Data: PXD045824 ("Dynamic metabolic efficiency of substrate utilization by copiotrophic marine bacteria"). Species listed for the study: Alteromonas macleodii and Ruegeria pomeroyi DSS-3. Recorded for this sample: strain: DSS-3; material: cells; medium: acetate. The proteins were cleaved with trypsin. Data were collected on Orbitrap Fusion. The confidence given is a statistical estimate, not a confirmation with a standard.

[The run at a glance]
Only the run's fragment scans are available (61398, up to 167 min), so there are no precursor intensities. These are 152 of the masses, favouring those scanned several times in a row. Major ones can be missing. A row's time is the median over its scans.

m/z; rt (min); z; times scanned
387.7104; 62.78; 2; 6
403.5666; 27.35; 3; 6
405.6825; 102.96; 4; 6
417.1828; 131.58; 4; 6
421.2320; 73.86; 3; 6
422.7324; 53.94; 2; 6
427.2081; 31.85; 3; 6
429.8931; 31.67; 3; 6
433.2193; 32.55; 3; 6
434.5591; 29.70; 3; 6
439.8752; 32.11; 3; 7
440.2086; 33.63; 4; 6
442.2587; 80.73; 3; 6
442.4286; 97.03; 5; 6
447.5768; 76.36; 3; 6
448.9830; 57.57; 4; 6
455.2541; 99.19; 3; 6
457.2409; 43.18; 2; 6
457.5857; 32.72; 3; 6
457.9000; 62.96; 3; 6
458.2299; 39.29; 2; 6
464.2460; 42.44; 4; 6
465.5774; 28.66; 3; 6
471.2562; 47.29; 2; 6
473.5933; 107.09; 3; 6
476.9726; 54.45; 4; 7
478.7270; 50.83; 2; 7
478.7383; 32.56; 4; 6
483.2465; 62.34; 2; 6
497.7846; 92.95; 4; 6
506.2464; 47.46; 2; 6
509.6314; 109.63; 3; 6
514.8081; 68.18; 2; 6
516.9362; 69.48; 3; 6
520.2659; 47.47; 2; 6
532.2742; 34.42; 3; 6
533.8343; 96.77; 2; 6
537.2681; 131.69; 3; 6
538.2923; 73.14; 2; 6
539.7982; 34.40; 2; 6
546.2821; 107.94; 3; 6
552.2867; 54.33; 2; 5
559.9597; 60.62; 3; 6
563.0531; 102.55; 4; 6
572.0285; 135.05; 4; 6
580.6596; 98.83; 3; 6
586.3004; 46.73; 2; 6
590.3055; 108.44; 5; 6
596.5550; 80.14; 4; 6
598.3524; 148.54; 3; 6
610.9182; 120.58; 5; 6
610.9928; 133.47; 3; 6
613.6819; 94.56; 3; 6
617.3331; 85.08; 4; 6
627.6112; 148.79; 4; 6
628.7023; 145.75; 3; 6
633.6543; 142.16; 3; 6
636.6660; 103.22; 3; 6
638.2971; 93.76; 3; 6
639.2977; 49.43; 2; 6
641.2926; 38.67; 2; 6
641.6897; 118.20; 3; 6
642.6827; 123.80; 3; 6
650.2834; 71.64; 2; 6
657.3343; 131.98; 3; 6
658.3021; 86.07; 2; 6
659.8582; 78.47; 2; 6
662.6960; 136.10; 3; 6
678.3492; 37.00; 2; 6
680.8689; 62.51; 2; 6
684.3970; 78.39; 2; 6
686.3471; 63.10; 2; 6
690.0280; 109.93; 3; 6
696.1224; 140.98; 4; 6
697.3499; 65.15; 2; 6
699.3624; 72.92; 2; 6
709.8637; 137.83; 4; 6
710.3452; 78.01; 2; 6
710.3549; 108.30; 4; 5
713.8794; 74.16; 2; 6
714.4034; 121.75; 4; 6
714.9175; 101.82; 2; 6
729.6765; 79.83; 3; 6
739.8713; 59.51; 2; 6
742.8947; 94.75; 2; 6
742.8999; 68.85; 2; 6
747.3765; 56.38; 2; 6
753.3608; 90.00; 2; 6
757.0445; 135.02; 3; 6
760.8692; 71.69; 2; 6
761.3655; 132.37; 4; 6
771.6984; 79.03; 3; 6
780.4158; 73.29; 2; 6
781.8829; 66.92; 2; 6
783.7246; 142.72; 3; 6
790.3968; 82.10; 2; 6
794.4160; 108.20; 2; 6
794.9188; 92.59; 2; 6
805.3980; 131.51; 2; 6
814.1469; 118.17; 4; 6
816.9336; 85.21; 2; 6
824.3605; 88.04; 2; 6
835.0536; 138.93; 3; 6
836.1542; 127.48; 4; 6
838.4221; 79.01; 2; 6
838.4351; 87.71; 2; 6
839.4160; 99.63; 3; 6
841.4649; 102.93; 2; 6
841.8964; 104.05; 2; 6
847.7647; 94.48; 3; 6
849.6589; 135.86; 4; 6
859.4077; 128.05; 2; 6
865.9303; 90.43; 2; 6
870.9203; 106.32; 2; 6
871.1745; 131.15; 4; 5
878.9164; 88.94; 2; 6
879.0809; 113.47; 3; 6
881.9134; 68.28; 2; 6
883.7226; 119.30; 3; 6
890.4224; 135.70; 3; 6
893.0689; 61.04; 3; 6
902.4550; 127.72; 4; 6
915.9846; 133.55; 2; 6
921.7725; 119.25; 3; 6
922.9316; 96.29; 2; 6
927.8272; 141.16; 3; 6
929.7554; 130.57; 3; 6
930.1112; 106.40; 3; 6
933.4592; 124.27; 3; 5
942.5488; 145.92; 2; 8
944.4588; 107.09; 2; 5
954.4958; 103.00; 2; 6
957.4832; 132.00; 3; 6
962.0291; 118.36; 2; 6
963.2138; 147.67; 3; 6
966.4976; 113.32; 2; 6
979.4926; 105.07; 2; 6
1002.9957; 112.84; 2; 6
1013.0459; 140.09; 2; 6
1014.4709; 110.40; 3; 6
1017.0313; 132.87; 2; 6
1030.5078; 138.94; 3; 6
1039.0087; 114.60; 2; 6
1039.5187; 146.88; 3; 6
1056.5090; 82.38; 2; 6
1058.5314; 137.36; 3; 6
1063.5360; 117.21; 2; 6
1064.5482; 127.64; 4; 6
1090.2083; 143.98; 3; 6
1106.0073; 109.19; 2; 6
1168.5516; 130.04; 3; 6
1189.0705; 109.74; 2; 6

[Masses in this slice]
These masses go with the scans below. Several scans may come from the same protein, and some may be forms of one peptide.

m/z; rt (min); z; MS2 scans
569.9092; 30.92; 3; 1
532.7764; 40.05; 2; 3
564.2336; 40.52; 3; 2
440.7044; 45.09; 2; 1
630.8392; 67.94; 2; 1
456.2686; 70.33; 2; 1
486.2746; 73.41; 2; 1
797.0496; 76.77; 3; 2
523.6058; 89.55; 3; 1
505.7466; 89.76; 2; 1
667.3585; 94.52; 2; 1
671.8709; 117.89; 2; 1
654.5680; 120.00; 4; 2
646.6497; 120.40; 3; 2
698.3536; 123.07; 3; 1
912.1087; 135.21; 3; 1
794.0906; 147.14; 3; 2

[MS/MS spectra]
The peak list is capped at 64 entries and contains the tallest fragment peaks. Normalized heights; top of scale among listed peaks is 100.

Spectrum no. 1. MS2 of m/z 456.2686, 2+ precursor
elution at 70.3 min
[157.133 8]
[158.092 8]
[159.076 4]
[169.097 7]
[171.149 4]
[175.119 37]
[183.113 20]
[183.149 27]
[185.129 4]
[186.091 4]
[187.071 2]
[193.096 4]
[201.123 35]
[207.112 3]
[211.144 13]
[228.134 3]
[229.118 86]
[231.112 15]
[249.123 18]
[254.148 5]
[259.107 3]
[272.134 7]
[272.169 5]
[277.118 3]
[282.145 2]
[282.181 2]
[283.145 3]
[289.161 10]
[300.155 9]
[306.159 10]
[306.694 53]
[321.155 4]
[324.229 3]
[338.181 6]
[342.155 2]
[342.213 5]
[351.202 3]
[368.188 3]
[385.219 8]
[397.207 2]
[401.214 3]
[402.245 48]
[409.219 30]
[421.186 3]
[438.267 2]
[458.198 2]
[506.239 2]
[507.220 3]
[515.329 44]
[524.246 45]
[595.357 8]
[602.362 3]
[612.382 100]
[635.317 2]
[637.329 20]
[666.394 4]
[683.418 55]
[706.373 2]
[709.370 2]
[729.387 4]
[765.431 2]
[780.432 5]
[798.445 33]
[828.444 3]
Top hit: LDAPILNR [almost certain, 99%]
Protein: L-asparaginase, thermolabile family (SPO3349, Q5LN63)
Annotation: y1 = 175.12, y2 = 289.16, y3 = 402.25, y4 = 515.33, y5 = 612.38, y5^2+ = 306.69, y6 = 683.42, y6^2+ = 342.21, y7 = 798.45, b2 = 229.12, b3 = 300.16, b4 = 397.21, y1-17 = 158.09, y2-17 = 272.13, y3-17 = 385.22, y5-17 = 595.36, y6-17 = 666.39, y7-18 = 780.43, b3-18 = 282.15, a2 = 201.12, int(DA-28) = 159.08, int(AP) = 169.10, int(PI-28) = 183.15, int(DA) = 187.07, int(PI) = 211.14, int(LN) = 228.13, int(API) = 282.18, int(PIL) = 324.23, int(PILN) = 438.27

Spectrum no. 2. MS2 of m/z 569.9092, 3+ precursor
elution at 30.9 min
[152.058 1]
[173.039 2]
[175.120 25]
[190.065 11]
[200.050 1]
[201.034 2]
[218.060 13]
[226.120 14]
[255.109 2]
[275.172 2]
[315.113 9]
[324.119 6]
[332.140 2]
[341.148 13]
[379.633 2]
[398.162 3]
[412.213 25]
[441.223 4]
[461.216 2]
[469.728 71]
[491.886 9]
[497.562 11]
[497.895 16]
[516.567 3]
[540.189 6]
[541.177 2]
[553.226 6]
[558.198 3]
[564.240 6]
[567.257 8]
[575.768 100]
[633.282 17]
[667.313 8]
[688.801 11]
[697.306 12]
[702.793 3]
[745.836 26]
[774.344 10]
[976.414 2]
Top hit: C[Carbamidomethyl]GPQDPDDRPEHER [almost certain, 99%]
Protein: L-asparaginase, thermolabile family (SPO3349, Q5LN63)
Annotation: y1 = 175.12, y3 = 441.22, y5 = 667.31, y6^2+ = 412.21, y7^2+ = 469.73, y9^2+ = 575.77, y10^2+ = 633.28, y11^2+ = 697.31, y12^2+ = 745.84, y12^3+ = 497.56, y13^2+ = 774.34, y13^3+ = 516.57, b2 = 218.06, b3 = 315.11, b5 = 558.20, b12^2+ = 702.79, y7-17^2+ = 461.22, y9-17^2+ = 567.26, y11-17^2+ = 688.80, b2-18 = 200.05, b5-18 = 540.19, b5-17 = 541.18, a2 = 190.07, prec-17^3+ = 564.24, int(PQ) = 226.12, int(PQD) = 341.15, int(PQDPD) = 553.23, y12^3+ 13C = 497.90

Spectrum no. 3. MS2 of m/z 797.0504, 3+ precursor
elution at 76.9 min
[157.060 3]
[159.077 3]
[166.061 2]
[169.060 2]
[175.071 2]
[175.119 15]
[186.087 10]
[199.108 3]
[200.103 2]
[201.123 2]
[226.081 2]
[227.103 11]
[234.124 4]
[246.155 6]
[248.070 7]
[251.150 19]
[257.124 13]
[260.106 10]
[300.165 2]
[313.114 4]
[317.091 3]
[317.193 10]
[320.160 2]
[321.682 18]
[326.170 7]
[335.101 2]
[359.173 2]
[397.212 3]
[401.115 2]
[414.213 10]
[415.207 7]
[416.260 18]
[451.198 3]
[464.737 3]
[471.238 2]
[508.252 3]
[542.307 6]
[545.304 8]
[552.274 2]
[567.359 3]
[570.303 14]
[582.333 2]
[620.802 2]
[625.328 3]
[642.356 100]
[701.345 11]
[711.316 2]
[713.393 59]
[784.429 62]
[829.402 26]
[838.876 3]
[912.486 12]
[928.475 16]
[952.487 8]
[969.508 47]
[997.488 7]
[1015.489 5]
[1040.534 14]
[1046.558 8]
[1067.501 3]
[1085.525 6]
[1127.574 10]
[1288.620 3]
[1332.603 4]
Top hit: LHYGVMQVSSC[Carbamidomethyl]SAGQAAPEVAAR [almost certain, 99%]
Protein: Uncharacterized protein (SPO3453, Q5LMV9)
Annotation: y1 = 175.12, y2 = 246.16, y3 = 317.19, y4 = 416.26, y5 = 545.30, y6 = 642.36, y6^2+ = 321.68, y7 = 713.39, y8 = 784.43, y9 = 912.49, y10 = 969.51, y11 = 1040.53, y12 = 1127.57, b2 = 251.15, b3 = 414.21, b4 = 471.24, b5 = 570.30, b6 = 701.35, b7 = 829.40, b7^2+ = 415.21, b8 = 928.48, b8^2+ = 464.74, b9 = 1015.49, b9^2+ = 508.25, b16^2+ = 838.88, y3-17 = 300.17, y6-17 = 625.33, y10-17 = 952.49, b9-18 = 997.49, a5 = 542.31, int(SS-18) = 157.06, int(SA) = 159.08, int(SS) = 175.07, int(GQ) = 186.09, int(PE-28) = 199.11, int(QA) = 200.10, int(PE) = 227.10, int(SC[Carbamidomethyl]) = 248.07, int(AGQ) = 257.12, int(MQ) = 260.11, int(SSC[Carbamidomethyl]-18) = 317.09, int(YGV) = 320.16, int(PEV) = 326.17, int(SSC[Carbamidomethyl]) = 335.10, int(VMQ) = 359.17, int(YGVM) = 451.20

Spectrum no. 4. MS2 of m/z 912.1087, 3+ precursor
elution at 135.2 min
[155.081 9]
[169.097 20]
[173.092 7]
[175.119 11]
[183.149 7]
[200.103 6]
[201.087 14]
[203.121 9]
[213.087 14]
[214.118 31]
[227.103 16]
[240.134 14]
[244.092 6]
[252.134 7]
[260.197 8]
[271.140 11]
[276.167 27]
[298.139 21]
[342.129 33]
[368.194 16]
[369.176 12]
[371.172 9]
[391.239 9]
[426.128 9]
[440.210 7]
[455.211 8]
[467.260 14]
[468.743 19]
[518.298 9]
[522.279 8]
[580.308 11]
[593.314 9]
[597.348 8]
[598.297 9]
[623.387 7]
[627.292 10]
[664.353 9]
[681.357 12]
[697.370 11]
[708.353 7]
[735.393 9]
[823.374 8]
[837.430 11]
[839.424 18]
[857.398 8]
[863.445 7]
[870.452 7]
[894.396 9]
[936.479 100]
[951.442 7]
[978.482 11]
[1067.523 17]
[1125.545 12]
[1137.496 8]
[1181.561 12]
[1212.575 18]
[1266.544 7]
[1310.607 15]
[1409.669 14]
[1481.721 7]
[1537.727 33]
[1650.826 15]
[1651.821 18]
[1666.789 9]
Top hit: unidentified
A peptide near this m/z would explain some peaks: VKDDGILEPFGVSLEDAQDMVMTAR (3+), giving y1 = 175.12, y6 = 708.35, b8 = 870.45, y8 = 951.44, y10 = 1137.50, y11 = 1266.54

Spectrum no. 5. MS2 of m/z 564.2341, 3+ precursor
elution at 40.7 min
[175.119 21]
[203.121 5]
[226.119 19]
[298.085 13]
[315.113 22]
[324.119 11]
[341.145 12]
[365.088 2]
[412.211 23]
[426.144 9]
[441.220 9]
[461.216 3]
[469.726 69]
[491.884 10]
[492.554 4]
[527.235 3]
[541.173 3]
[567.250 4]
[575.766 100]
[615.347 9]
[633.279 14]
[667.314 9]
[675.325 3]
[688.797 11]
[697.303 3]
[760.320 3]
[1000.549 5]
Relative to scan 2, the neutral mass is about 17.03 Da lighter. Recurring here: scan 2's b3, y1, y3, y5, y6^2+, y7^2+, y9^2+ and y10^2+. Shifted by that mass, divided by the ion's charge: that scan's b5 to 541.17, y11^2+ to 688.80, y12^3+ to 491.88.
Top hit: C[Carbamidomethyl]GPQ[Ammonia-loss]DPDDRPEHER [more likely than not, 75%]
Protein: L-asparaginase, thermolabile family (SPO3349, Q5LN63), if the peptide is right
Annotation: y1 = 175.12, y3 = 441.22, y5 = 667.31, y6^2+ = 412.21, y7^2+ = 469.73, y8^2+ = 527.24, y9^2+ = 575.77, y10^2+ = 633.28, y11^2+ = 688.80, y12^3+ = 491.88, b3 = 315.11, b4 = 426.14, b5 = 541.17, y7-17^2+ = 461.22, y9-17^2+ = 567.25, int(PQ[Ammonia-loss]D) = 324.12

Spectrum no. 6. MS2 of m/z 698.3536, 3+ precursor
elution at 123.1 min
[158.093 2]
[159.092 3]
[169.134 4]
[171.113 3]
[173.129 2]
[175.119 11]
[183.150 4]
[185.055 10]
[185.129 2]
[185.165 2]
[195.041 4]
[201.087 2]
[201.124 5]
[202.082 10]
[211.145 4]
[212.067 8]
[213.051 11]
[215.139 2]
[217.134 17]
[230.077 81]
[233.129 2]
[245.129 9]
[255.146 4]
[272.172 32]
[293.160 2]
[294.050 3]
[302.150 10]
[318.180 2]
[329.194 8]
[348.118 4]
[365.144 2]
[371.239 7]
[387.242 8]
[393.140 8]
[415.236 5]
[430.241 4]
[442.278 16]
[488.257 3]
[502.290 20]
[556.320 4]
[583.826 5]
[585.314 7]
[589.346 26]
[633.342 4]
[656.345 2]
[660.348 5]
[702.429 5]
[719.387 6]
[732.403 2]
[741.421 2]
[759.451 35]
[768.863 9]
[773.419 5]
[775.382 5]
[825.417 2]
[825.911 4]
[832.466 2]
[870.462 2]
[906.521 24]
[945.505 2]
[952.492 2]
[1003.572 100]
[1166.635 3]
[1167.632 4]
Top hit: no confident match

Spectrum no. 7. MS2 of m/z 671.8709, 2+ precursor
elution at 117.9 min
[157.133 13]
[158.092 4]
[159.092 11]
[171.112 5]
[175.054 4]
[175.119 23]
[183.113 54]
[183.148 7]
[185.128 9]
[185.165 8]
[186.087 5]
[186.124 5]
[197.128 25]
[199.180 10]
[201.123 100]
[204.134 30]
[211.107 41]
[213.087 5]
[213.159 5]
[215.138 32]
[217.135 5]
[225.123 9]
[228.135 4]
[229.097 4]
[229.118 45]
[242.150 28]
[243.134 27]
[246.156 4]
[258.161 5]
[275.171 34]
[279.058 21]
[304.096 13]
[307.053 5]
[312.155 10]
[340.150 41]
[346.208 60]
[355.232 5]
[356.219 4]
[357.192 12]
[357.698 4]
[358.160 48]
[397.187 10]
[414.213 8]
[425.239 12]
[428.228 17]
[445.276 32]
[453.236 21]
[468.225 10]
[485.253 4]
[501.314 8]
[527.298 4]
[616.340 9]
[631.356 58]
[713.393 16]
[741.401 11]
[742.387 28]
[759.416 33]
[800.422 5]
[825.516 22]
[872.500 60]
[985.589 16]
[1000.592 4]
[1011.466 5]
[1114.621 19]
Top hit: EVEILQWVAAGK [almost certain, 99%]
Protein: Autoinducer-binding transcriptional regulator LuxR (luxR-2, Q5LR45)
Annotation: y2 = 204.13, y3 = 275.17, y4 = 346.21, y5 = 445.28, y6 = 631.36, y7 = 759.42, y8 = 872.50, y9 = 985.59, y10 = 1114.62, b2 = 229.12, b3 = 358.16, y2-18 = 186.12, y7-17 = 742.39, b2-18 = 211.11, b3-18 = 340.15, b4-18 = 453.24, a2 = 201.12, int(EI-28) = 215.14, int(EI-18) = 225.12, int(EI) = 243.13, int(EIL) = 356.22, int(WVA) = 357.19, int(QWV) = 414.21, int(LQW) = 428.23, int(QWVA) = 485.25, int(LQWV) = 527.30, Imm-W = 159.09
Likely also present: IGAIHSIVFAGFSPDALAAR (3+), giving b2 = 171.11, y1 = 175.12, b3 = 242.15, y2 = 246.16, b4 = 355.23, y5 = 501.31, y6 = 616.34, y7 = 713.39, y8 = 800.42

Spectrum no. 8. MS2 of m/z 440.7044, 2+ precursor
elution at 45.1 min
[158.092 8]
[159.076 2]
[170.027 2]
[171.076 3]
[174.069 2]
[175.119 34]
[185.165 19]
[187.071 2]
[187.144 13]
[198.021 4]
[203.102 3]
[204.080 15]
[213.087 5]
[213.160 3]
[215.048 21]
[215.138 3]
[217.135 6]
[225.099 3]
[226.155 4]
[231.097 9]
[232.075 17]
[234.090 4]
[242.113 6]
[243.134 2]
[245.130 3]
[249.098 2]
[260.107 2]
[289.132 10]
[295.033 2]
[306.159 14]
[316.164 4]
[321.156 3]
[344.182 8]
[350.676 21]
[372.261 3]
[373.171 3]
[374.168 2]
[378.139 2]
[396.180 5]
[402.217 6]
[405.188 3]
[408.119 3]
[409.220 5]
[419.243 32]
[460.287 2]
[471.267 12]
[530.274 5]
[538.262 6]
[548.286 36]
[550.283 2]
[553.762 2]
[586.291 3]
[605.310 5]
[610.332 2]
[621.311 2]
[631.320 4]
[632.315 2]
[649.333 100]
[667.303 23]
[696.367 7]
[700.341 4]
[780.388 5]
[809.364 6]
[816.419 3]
Top hit: AC[Carbamidomethyl]TELMR [almost certain, 99%]
Protein: L-asparaginase, thermolabile family (SPO3349, Q5LN63)
Annotation: y1 = 175.12, y2 = 306.16, y3 = 419.24, y4 = 548.29, y5 = 649.33, y6 = 809.36, y6^2+ = 405.19, b2 = 232.08, y1-17 = 158.09, y2-17 = 289.13, y3-17 = 402.22, y4-18 = 530.27, y5-18 = 631.32, y5-18^2+ = 316.16, y6-18^2+ = 396.18, a2 = 204.08, int(TE-28) = 203.10, int(TE-18) = 213.09, int(EL-28) = 215.14, int(LM-28) = 217.14, int(TE) = 231.10, int(EL) = 243.13, int(LM) = 245.13, int(TEL) = 344.18

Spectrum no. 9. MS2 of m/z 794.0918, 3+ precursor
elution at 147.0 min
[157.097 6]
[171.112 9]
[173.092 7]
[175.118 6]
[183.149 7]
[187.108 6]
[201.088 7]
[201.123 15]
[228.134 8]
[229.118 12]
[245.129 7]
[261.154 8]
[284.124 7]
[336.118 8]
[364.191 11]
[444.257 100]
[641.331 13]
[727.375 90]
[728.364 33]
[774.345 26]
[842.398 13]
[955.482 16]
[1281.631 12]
Top hit: ASEC[Carbamidomethyl]AIAAILVGLGVLDPADPATR [highly likely, 90%]
Protein: L-asparaginase, thermolabile family (SPO3349, Q5LN63)
Annotation: y1 = 175.12, y4 = 444.26, y7 = 727.38, y7^2+ = 364.19, y8 = 842.40, y9 = 955.48, b8 = 774.35, int(VG) = 157.10, int(GL) = 171.11, int(AT) = 173.09, int(LD-28) = 201.12, int(GLG) = 228.13, int(LD) = 229.12, int(DPA) = 284.12

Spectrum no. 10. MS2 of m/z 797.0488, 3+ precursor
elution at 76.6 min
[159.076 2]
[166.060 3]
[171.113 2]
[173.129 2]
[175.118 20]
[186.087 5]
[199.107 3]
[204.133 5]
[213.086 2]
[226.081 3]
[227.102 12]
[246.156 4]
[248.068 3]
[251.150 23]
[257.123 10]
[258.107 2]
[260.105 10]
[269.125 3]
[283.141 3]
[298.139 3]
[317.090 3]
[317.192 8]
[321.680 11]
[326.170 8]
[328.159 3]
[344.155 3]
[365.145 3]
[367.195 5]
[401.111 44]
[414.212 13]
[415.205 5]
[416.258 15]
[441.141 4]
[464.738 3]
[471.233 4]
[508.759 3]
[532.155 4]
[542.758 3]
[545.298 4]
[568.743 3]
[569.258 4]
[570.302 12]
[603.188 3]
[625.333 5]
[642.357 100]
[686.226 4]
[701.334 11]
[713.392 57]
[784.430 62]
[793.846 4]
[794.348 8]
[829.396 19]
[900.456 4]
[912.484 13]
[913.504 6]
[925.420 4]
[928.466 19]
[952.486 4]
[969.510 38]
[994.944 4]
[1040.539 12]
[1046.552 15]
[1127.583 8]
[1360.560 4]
Same precursor as scan 3 and at about the same time. The peaks in common include that scan's y6, y6^2+, y7, y8, y9, y10, y11 and y12.
Top hit: LHYGVMQVSSC[Carbamidomethyl]SAGQAAPEVAAR [almost certain, 99%]
Protein: Uncharacterized protein (SPO3453, Q5LMV9)
Annotation: y1 = 175.12, y2 = 246.16, y3 = 317.19, y4 = 416.26, y5 = 545.30, y6 = 642.36, y6^2+ = 321.68, y7 = 713.39, y8 = 784.43, y9 = 912.48, y10 = 969.51, y11 = 1040.54, y12 = 1127.58, b2 = 251.15, b3 = 414.21, b4 = 471.23, b5 = 570.30, b6 = 701.33, b7 = 829.40, b7^2+ = 415.21, b8 = 928.47, b8^2+ = 464.74, y6-17 = 625.33, y10-17 = 952.49, b10-18^2+ = 542.76, b15-18^2+ = 794.35, int(SA) = 159.08, int(VA) = 171.11, int(GQ) = 186.09, int(PE-28) = 199.11, int(PE) = 227.10, int(SC[Carbamidomethyl]) = 248.07, int(AGQ) = 257.12, int(MQ) = 260.11, int(APE) = 298.14, int(PEV) = 326.17, int(AGQA) = 328.16, int(SAGQ) = 344.16

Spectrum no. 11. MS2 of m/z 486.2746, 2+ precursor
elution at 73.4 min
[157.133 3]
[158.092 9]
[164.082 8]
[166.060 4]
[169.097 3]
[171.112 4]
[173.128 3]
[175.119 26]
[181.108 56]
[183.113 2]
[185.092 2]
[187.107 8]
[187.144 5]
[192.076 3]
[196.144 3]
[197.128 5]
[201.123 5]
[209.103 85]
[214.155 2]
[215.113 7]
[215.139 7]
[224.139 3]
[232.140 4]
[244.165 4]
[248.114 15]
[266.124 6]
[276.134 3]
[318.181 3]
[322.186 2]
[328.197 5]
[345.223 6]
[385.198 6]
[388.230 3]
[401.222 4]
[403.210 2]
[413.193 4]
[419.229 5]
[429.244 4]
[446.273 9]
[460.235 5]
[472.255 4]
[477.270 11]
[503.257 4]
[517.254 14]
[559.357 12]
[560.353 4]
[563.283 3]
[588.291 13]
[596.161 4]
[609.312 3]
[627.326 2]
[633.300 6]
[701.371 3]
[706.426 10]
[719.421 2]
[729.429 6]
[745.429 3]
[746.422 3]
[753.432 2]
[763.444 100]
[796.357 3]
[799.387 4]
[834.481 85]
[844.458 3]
Top hit: HAGFLTLGR [almost certain, 99%]
Protein: L-asparaginase, thermolabile family (SPO3349, Q5LN63)
Annotation: y1 = 175.12, y2 = 232.14, y3 = 345.22, y4 = 446.27, y5 = 559.36, y6 = 706.43, y7 = 763.44, y8 = 834.48, b2 = 209.10, b3 = 266.12, b4 = 413.19, b6 = 627.33, y1-17 = 158.09, y2-17 = 215.11, y3-17 = 328.20, y4-17 = 429.24, y7-18 = 745.43, y7-17 = 746.42, b3-18 = 248.11, b6-18 = 609.31, a2 = 181.11, a4 = 385.20, prec-18^2+ = 477.27, int(LG) = 171.11, int(LT-28) = 187.14, int(LT-18) = 197.13, int(LT) = 215.14, int(AGF) = 276.13, int(GFL) = 318.18, int(GFLT) = 419.23

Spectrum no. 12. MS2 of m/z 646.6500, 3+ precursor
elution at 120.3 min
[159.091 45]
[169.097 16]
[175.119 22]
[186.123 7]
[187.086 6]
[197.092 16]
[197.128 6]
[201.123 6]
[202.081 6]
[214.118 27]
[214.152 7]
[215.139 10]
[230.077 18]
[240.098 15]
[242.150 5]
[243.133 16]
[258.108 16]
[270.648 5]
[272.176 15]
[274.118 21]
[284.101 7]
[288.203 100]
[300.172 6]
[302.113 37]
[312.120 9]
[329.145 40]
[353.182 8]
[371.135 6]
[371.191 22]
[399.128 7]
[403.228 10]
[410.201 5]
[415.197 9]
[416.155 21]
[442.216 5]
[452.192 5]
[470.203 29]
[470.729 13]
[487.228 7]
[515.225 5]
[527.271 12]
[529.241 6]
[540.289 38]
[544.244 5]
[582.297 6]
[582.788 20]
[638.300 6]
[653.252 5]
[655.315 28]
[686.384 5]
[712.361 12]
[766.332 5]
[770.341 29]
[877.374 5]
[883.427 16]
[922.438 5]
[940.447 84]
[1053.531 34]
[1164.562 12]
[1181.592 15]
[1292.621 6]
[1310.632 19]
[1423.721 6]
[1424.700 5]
Top hit: VNDWLEQLGLDDHDLR [almost certain, 99%]
Protein: L-asparaginase, thermolabile family (SPO3349, Q5LN63)
Annotation: y1 = 175.12, y2 = 288.20, y3 = 403.23, y4 = 540.29, y4^2+ = 270.65, y5 = 655.32, y6 = 770.34, y7 = 883.43, y7^2+ = 442.22, y8 = 940.45, y8^2+ = 470.73, y9 = 1053.53, y9^2+ = 527.27, y10 = 1181.59, y11 = 1310.63, y12 = 1423.72, y12^2+ = 712.36, b2 = 214.12, b3 = 329.15, b4 = 515.23, y8-18 = 922.44, y10-17 = 1164.56, y10-18^2+ = 582.30, y10-17^2+ = 582.79, y11-18 = 1292.62, b2-17 = 197.09, b3-17 = 312.12, a2 = 186.12, a4 = 487.23, int(ND-28) = 202.08, int(LE-28) = 215.14, int(ND) = 230.08, int(EQ-18) = 240.10, int(QL) = 242.15, int(LE) = 243.13, int(EQ) = 258.11, int(WL-28) = 272.18, int(DW-28) = 274.12, int(WL) = 300.17, int(DW) = 302.11, int(LEQ-18) = 353.18, int(LEQ) = 371.19, int(DWL) = 415.20, int(NDW) = 416.16, int(NDWL) = 529.24, Imm-W = 159.09

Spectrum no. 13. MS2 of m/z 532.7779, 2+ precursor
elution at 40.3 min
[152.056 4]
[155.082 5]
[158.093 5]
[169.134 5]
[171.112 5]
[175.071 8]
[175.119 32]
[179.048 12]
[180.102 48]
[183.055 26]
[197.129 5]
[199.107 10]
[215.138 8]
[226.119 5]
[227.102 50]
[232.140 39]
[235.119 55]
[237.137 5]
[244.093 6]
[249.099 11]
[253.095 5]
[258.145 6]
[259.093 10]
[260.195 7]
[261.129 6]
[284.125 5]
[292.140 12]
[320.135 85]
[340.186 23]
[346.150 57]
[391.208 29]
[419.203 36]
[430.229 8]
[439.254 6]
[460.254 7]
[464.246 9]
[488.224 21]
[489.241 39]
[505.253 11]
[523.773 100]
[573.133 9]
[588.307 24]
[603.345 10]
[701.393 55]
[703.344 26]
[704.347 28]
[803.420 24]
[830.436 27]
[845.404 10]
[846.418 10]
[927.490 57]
Top hit: HPELVAGEGR [almost certain, 99%]
Protein: L-asparaginase, thermolabile family (SPO3349, Q5LN63)
Annotation: y1 = 175.12, y2 = 232.14, y5 = 489.24, y6 = 588.31, y7 = 701.39, y8 = 830.44, y9 = 927.49, y9^2+ = 464.25, b2 = 235.12, y1-17 = 158.09, b3-18 = 346.15, prec-18^2+ = 523.77, int(VA) = 171.11, int(PE-28) = 199.11, int(PE) = 227.10, int(GEG) = 244.09, int(PEL) = 340.19, int(PELV) = 439.25

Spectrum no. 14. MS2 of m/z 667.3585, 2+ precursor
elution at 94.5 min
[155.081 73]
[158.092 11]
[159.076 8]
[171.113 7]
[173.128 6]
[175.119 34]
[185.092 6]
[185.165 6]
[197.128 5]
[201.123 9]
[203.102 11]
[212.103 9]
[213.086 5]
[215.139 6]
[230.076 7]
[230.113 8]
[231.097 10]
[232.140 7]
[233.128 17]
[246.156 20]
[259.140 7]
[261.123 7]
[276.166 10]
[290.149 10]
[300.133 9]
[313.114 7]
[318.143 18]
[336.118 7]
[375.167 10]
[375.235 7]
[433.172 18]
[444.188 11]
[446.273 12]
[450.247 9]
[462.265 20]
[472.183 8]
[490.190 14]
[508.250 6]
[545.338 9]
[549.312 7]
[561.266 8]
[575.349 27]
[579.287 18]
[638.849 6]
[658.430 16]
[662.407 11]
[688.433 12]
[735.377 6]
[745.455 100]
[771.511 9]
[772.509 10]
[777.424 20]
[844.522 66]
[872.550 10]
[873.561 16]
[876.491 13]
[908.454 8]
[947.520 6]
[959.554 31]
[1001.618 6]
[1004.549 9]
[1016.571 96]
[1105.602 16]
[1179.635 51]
Top hit: GPYGDVGLLSVTR [almost certain, 99%]
Protein: Autoinducer-binding transcriptional regulator LuxR (luxR-2, Q5LR45)
Annotation: y1 = 175.12, y2 = 276.17, y3 = 375.24, y4 = 462.27, y5 = 575.35, y6 = 688.43, y7 = 745.46, y8 = 844.52, y9 = 959.55, y10 = 1016.57, y11 = 1179.64, y12^2+ = 638.85, b2 = 155.08, b3 = 318.14, b4 = 375.17, b5 = 490.19, y1-17 = 158.09, y2-17 = 259.14, b3-18 = 300.13, b5-18 = 472.18, a3 = 290.15, int(GL) = 171.11, int(LS-28) = 173.13, int(LS) = 201.12, int(PY-28) = 233.13, int(PY) = 261.12, int(YGD) = 336.12, int(PYGD) = 433.17
Likely also present: DGGTQTILVTLGR (2+), giving b3 = 230.08, y2 = 232.14, y4 = 446.27, y5 = 545.34, y7 = 771.51, y8 = 872.55

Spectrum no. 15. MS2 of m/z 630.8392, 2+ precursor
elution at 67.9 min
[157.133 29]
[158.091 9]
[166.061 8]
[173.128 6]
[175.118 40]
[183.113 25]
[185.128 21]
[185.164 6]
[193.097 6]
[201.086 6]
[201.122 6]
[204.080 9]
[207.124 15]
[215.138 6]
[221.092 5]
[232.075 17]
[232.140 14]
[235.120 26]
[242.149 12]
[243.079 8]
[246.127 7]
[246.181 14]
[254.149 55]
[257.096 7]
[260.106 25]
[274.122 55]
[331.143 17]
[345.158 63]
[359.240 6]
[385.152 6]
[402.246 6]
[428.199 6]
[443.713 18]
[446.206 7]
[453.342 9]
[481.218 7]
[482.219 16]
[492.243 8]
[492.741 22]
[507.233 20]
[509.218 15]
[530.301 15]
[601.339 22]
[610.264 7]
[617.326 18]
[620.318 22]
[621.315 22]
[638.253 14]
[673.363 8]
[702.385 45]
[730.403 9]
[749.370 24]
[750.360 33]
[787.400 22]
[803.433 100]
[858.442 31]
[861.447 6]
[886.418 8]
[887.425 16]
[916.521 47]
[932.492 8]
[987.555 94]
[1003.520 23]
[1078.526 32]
Top hit: LC[Carbamidomethyl]ALTTAQAVGR [almost certain, 99%]
Protein: Autoinducer-binding transcriptional regulator LuxR (luxR-2, Q5LR45)
Annotation: y1 = 175.12, y2 = 232.14, y4 = 402.25, y5 = 530.30, y6 = 601.34, y7 = 702.39, y8 = 803.43, y9 = 916.52, y10 = 987.56, b2 = 274.12, b3 = 345.16, y1-17 = 158.09, a2 = 246.13, int(C[Carbamidomethyl]A-28) = 204.08, int(LT) = 215.14, int(C[Carbamidomethyl]A) = 232.08, int(C[Carbamidomethyl]ALT) = 446.21
Likely also present: ALGYANAQDIAR (2+), giving b2 = 185.13, b3 = 242.15, y3 = 359.24, y6 = 673.36, y7 = 787.40, y8 = 858.44, y10 = 1078.53

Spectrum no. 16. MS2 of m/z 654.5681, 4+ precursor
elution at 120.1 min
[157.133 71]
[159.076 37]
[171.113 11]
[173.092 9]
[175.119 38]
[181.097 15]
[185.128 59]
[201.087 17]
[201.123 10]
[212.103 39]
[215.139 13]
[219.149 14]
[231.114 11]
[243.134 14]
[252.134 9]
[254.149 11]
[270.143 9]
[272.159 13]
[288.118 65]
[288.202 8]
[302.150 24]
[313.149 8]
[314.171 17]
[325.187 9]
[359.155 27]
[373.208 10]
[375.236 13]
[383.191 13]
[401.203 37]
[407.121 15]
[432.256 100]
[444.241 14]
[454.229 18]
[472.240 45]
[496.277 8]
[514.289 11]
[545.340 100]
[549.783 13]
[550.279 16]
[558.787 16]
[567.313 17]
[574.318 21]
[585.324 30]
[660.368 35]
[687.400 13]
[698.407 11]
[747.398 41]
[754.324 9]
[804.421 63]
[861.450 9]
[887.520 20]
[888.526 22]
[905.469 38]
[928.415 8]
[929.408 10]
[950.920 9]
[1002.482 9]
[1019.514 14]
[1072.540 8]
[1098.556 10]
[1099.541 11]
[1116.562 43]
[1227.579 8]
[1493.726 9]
Top hit: no confident match

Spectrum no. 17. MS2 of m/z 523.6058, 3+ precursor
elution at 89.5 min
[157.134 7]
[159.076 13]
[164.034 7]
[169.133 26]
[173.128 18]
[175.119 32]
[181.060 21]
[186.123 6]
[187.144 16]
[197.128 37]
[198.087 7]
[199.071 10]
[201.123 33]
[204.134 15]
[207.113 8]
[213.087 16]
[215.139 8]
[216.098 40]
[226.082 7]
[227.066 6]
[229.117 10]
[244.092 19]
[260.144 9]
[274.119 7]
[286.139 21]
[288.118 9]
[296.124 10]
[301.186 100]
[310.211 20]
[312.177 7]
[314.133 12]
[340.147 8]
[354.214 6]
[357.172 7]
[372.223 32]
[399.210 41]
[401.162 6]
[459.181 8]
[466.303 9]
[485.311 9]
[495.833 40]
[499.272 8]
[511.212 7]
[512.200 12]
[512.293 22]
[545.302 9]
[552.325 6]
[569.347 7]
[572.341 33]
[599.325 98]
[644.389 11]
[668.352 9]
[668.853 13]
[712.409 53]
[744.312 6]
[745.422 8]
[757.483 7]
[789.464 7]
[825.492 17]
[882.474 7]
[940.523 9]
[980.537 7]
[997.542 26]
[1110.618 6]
Top hit: SQQDIGDILSISHR [almost certain, 99%]
Protein: Autoinducer-binding transcriptional regulator LuxR (luxR-2, Q5LR45)
Annotation: y1 = 175.12, y2 = 312.18, y3 = 399.21, y4 = 512.29, y5 = 599.33, y6 = 712.41, y7 = 825.49, y8 = 940.52, y9 = 997.54, y9^2+ = 499.27, y10 = 1110.62, b2 = 216.10, b4 = 459.18, b7 = 744.31, y12-18^2+ = 668.35, b2-18 = 198.09, b2-17 = 199.07, int(DIG) = 286.14, y12-18^2+ 13C = 668.85
Likely also present: MKPVLPDTLSIAPGK (3+), giving y2 = 204.13, b2 = 260.14, y3 = 301.19, y4 = 372.22, y5 = 485.31, b5 = 569.35, y6 = 572.34, b8 = 882.47

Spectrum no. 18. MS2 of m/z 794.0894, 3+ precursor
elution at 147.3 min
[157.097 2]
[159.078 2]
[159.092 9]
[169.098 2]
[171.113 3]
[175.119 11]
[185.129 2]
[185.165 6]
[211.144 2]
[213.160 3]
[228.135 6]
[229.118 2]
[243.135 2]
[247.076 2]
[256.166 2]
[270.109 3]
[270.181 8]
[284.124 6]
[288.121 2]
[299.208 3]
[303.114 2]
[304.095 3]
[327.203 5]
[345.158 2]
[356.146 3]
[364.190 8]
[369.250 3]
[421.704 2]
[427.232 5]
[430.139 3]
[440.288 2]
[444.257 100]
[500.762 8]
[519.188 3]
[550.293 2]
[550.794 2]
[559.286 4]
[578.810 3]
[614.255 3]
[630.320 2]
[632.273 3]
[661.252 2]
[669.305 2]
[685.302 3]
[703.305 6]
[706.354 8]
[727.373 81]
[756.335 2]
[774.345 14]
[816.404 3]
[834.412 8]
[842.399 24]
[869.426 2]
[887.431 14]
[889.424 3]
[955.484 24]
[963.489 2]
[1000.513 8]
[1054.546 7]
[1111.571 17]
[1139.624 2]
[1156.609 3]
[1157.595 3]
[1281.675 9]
Same precursor as scan 9 and at about the same time. Shared peaks include that scan's b8, y1, y4, y7, y7^2+, y8 and y9.
Top hit: ASEC[Carbamidomethyl]AIAAILVGLGVLDPADPATR [almost certain, 99%]
Protein: L-asparaginase, thermolabile family (SPO3349, Q5LN63)
Annotation: y1 = 175.12, y4 = 444.26, y5 = 559.29, y6 = 630.32, y7 = 727.37, y7^2+ = 364.19, y8 = 842.40, y8^2+ = 421.70, y9 = 955.48, y10 = 1054.55, y11 = 1111.57, y13 = 1281.68, b2 = 159.08, b3 = 288.12, b5 = 519.19, b6 = 632.27, b7 = 703.31, b8 = 774.35, b9 = 887.43, b10 = 1000.51, b12 = 1156.61, y4-17 = 427.23, b3-18 = 270.11, b4-18 = 430.14, b6-18 = 614.26, b7-18 = 685.30, b8-18 = 756.34, b9-18 = 869.43, int(VG) = 157.10, int(PA) = 169.10, int(GL) = 171.11, int(AI) = 185.13, int(LV-28) = 185.17, int(LV) = 213.16, int(GLG) = 228.14, int(LD) = 229.12, int(AIA) = 256.17, int(LVG) = 270.18, int(DPA) = 284.12, int(AIAA) = 327.20, int(C[Carbamidomethyl]AI) = 345.16, int(IAAI) = 369.25

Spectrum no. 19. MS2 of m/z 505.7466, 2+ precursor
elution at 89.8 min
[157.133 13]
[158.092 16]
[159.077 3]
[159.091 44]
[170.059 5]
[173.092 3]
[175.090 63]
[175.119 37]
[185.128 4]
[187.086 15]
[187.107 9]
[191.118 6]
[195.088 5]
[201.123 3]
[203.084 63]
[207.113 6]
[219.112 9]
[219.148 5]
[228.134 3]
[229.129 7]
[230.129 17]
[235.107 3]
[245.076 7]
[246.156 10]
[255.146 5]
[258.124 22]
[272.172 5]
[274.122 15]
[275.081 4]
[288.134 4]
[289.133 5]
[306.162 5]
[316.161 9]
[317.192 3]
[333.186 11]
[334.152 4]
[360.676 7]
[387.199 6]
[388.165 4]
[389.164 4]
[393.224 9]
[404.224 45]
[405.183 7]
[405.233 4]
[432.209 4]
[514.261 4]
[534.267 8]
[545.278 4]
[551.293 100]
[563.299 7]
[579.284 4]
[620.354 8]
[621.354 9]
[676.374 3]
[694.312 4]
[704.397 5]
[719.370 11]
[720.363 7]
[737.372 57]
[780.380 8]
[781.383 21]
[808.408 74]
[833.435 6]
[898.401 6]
Top hit: AMAWFASAR [almost certain, 99%]
Protein: L-asparaginase, thermolabile family (SPO3349, Q5LN63)
Annotation: y1 = 175.12, y2 = 246.16, y3 = 333.19, y4 = 404.22, y5 = 551.29, y6 = 737.37, y7 = 808.41, b2 = 203.08, b3 = 274.12, y1-17 = 158.09, y2-17 = 229.13, y3-17 = 316.16, y4-17 = 387.20, y5-17 = 534.27, y6-17^2+ = 360.68, a2 = 175.09, int(AS) = 159.08, int(FA-28) = 191.12, int(FA) = 219.11, int(AW-28) = 230.13, int(AW) = 258.12, int(WF-28) = 306.16, int(WF) = 334.15, int(MAW) = 389.16, Imm-W = 159.09
Likely also present: GGIC[Carbamidomethyl]NLFAR (2+), giving b3 = 228.13, b4 = 388.17, y3 = 393.22, y5 = 620.35, y6 = 780.38

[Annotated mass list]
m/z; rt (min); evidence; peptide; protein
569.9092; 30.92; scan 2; C[Carbamidomethyl]GPQDPDDRPEHER; L-asparaginase, thermolabile family (Q5LN63)
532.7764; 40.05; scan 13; HPELVAGEGR; L-asparaginase, thermolabile family (Q5LN63)
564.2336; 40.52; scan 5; C[Carbamidomethyl]GPQ[Ammonia-loss]DPDDRPEHER (uncertain); L-asparaginase, thermolabile family (Q5LN63), if the peptide is right
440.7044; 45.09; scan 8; AC[Carbamidomethyl]TELMR; L-asparaginase, thermolabile family (Q5LN63)
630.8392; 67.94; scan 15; LC[Carbamidomethyl]ALTTAQAVGR; luxR-2
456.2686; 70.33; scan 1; LDAPILNR; L-asparaginase, thermolabile family (Q5LN63)
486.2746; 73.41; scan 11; HAGFLTLGR; L-asparaginase, thermolabile family (Q5LN63)
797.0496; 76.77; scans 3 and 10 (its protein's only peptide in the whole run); LHYGVMQVSSC[Carbamidomethyl]SAGQAAPEVAAR; Uncharacterized protein (Q5LMV9) (rests on one peptide)
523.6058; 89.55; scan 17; SQQDIGDILSISHR; luxR-2
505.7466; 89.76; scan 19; AMAWFASAR; L-asparaginase, thermolabile family (Q5LN63)
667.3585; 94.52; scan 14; GPYGDVGLLSVTR; luxR-2
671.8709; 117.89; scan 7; EVEILQWVAAGK; luxR-2
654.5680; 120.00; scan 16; unknown; -
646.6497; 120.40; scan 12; VNDWLEQLGLDDHDLR; L-asparaginase, thermolabile family (Q5LN63)
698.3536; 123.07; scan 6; unknown; -
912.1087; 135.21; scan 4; unknown; -
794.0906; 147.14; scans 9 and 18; ASEC[Carbamidomethyl]AIAAILVGLGVLDPADPATR; L-asparaginase, thermolabile family (Q5LN63)

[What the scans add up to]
- Scans 1, 2, 8, 9, 11, 12, 13, 18 and 19: 8 peptides of L-asparaginase, thermolabile family (SPO3349, Q5LN63). These scans cover residues 91-120, 139-147, 201-209, 229-245, 283-306 and 309-316 of its 332 residues. Scan 5 may belong here too.
- Scans 7, 14, 15 and 17: 4 peptides of Autoinducer-binding transcriptional regulator LuxR (luxR-2, Q5LR45). These scans cover residues 114-126, 174-199 and 212-223 of its 233 residues.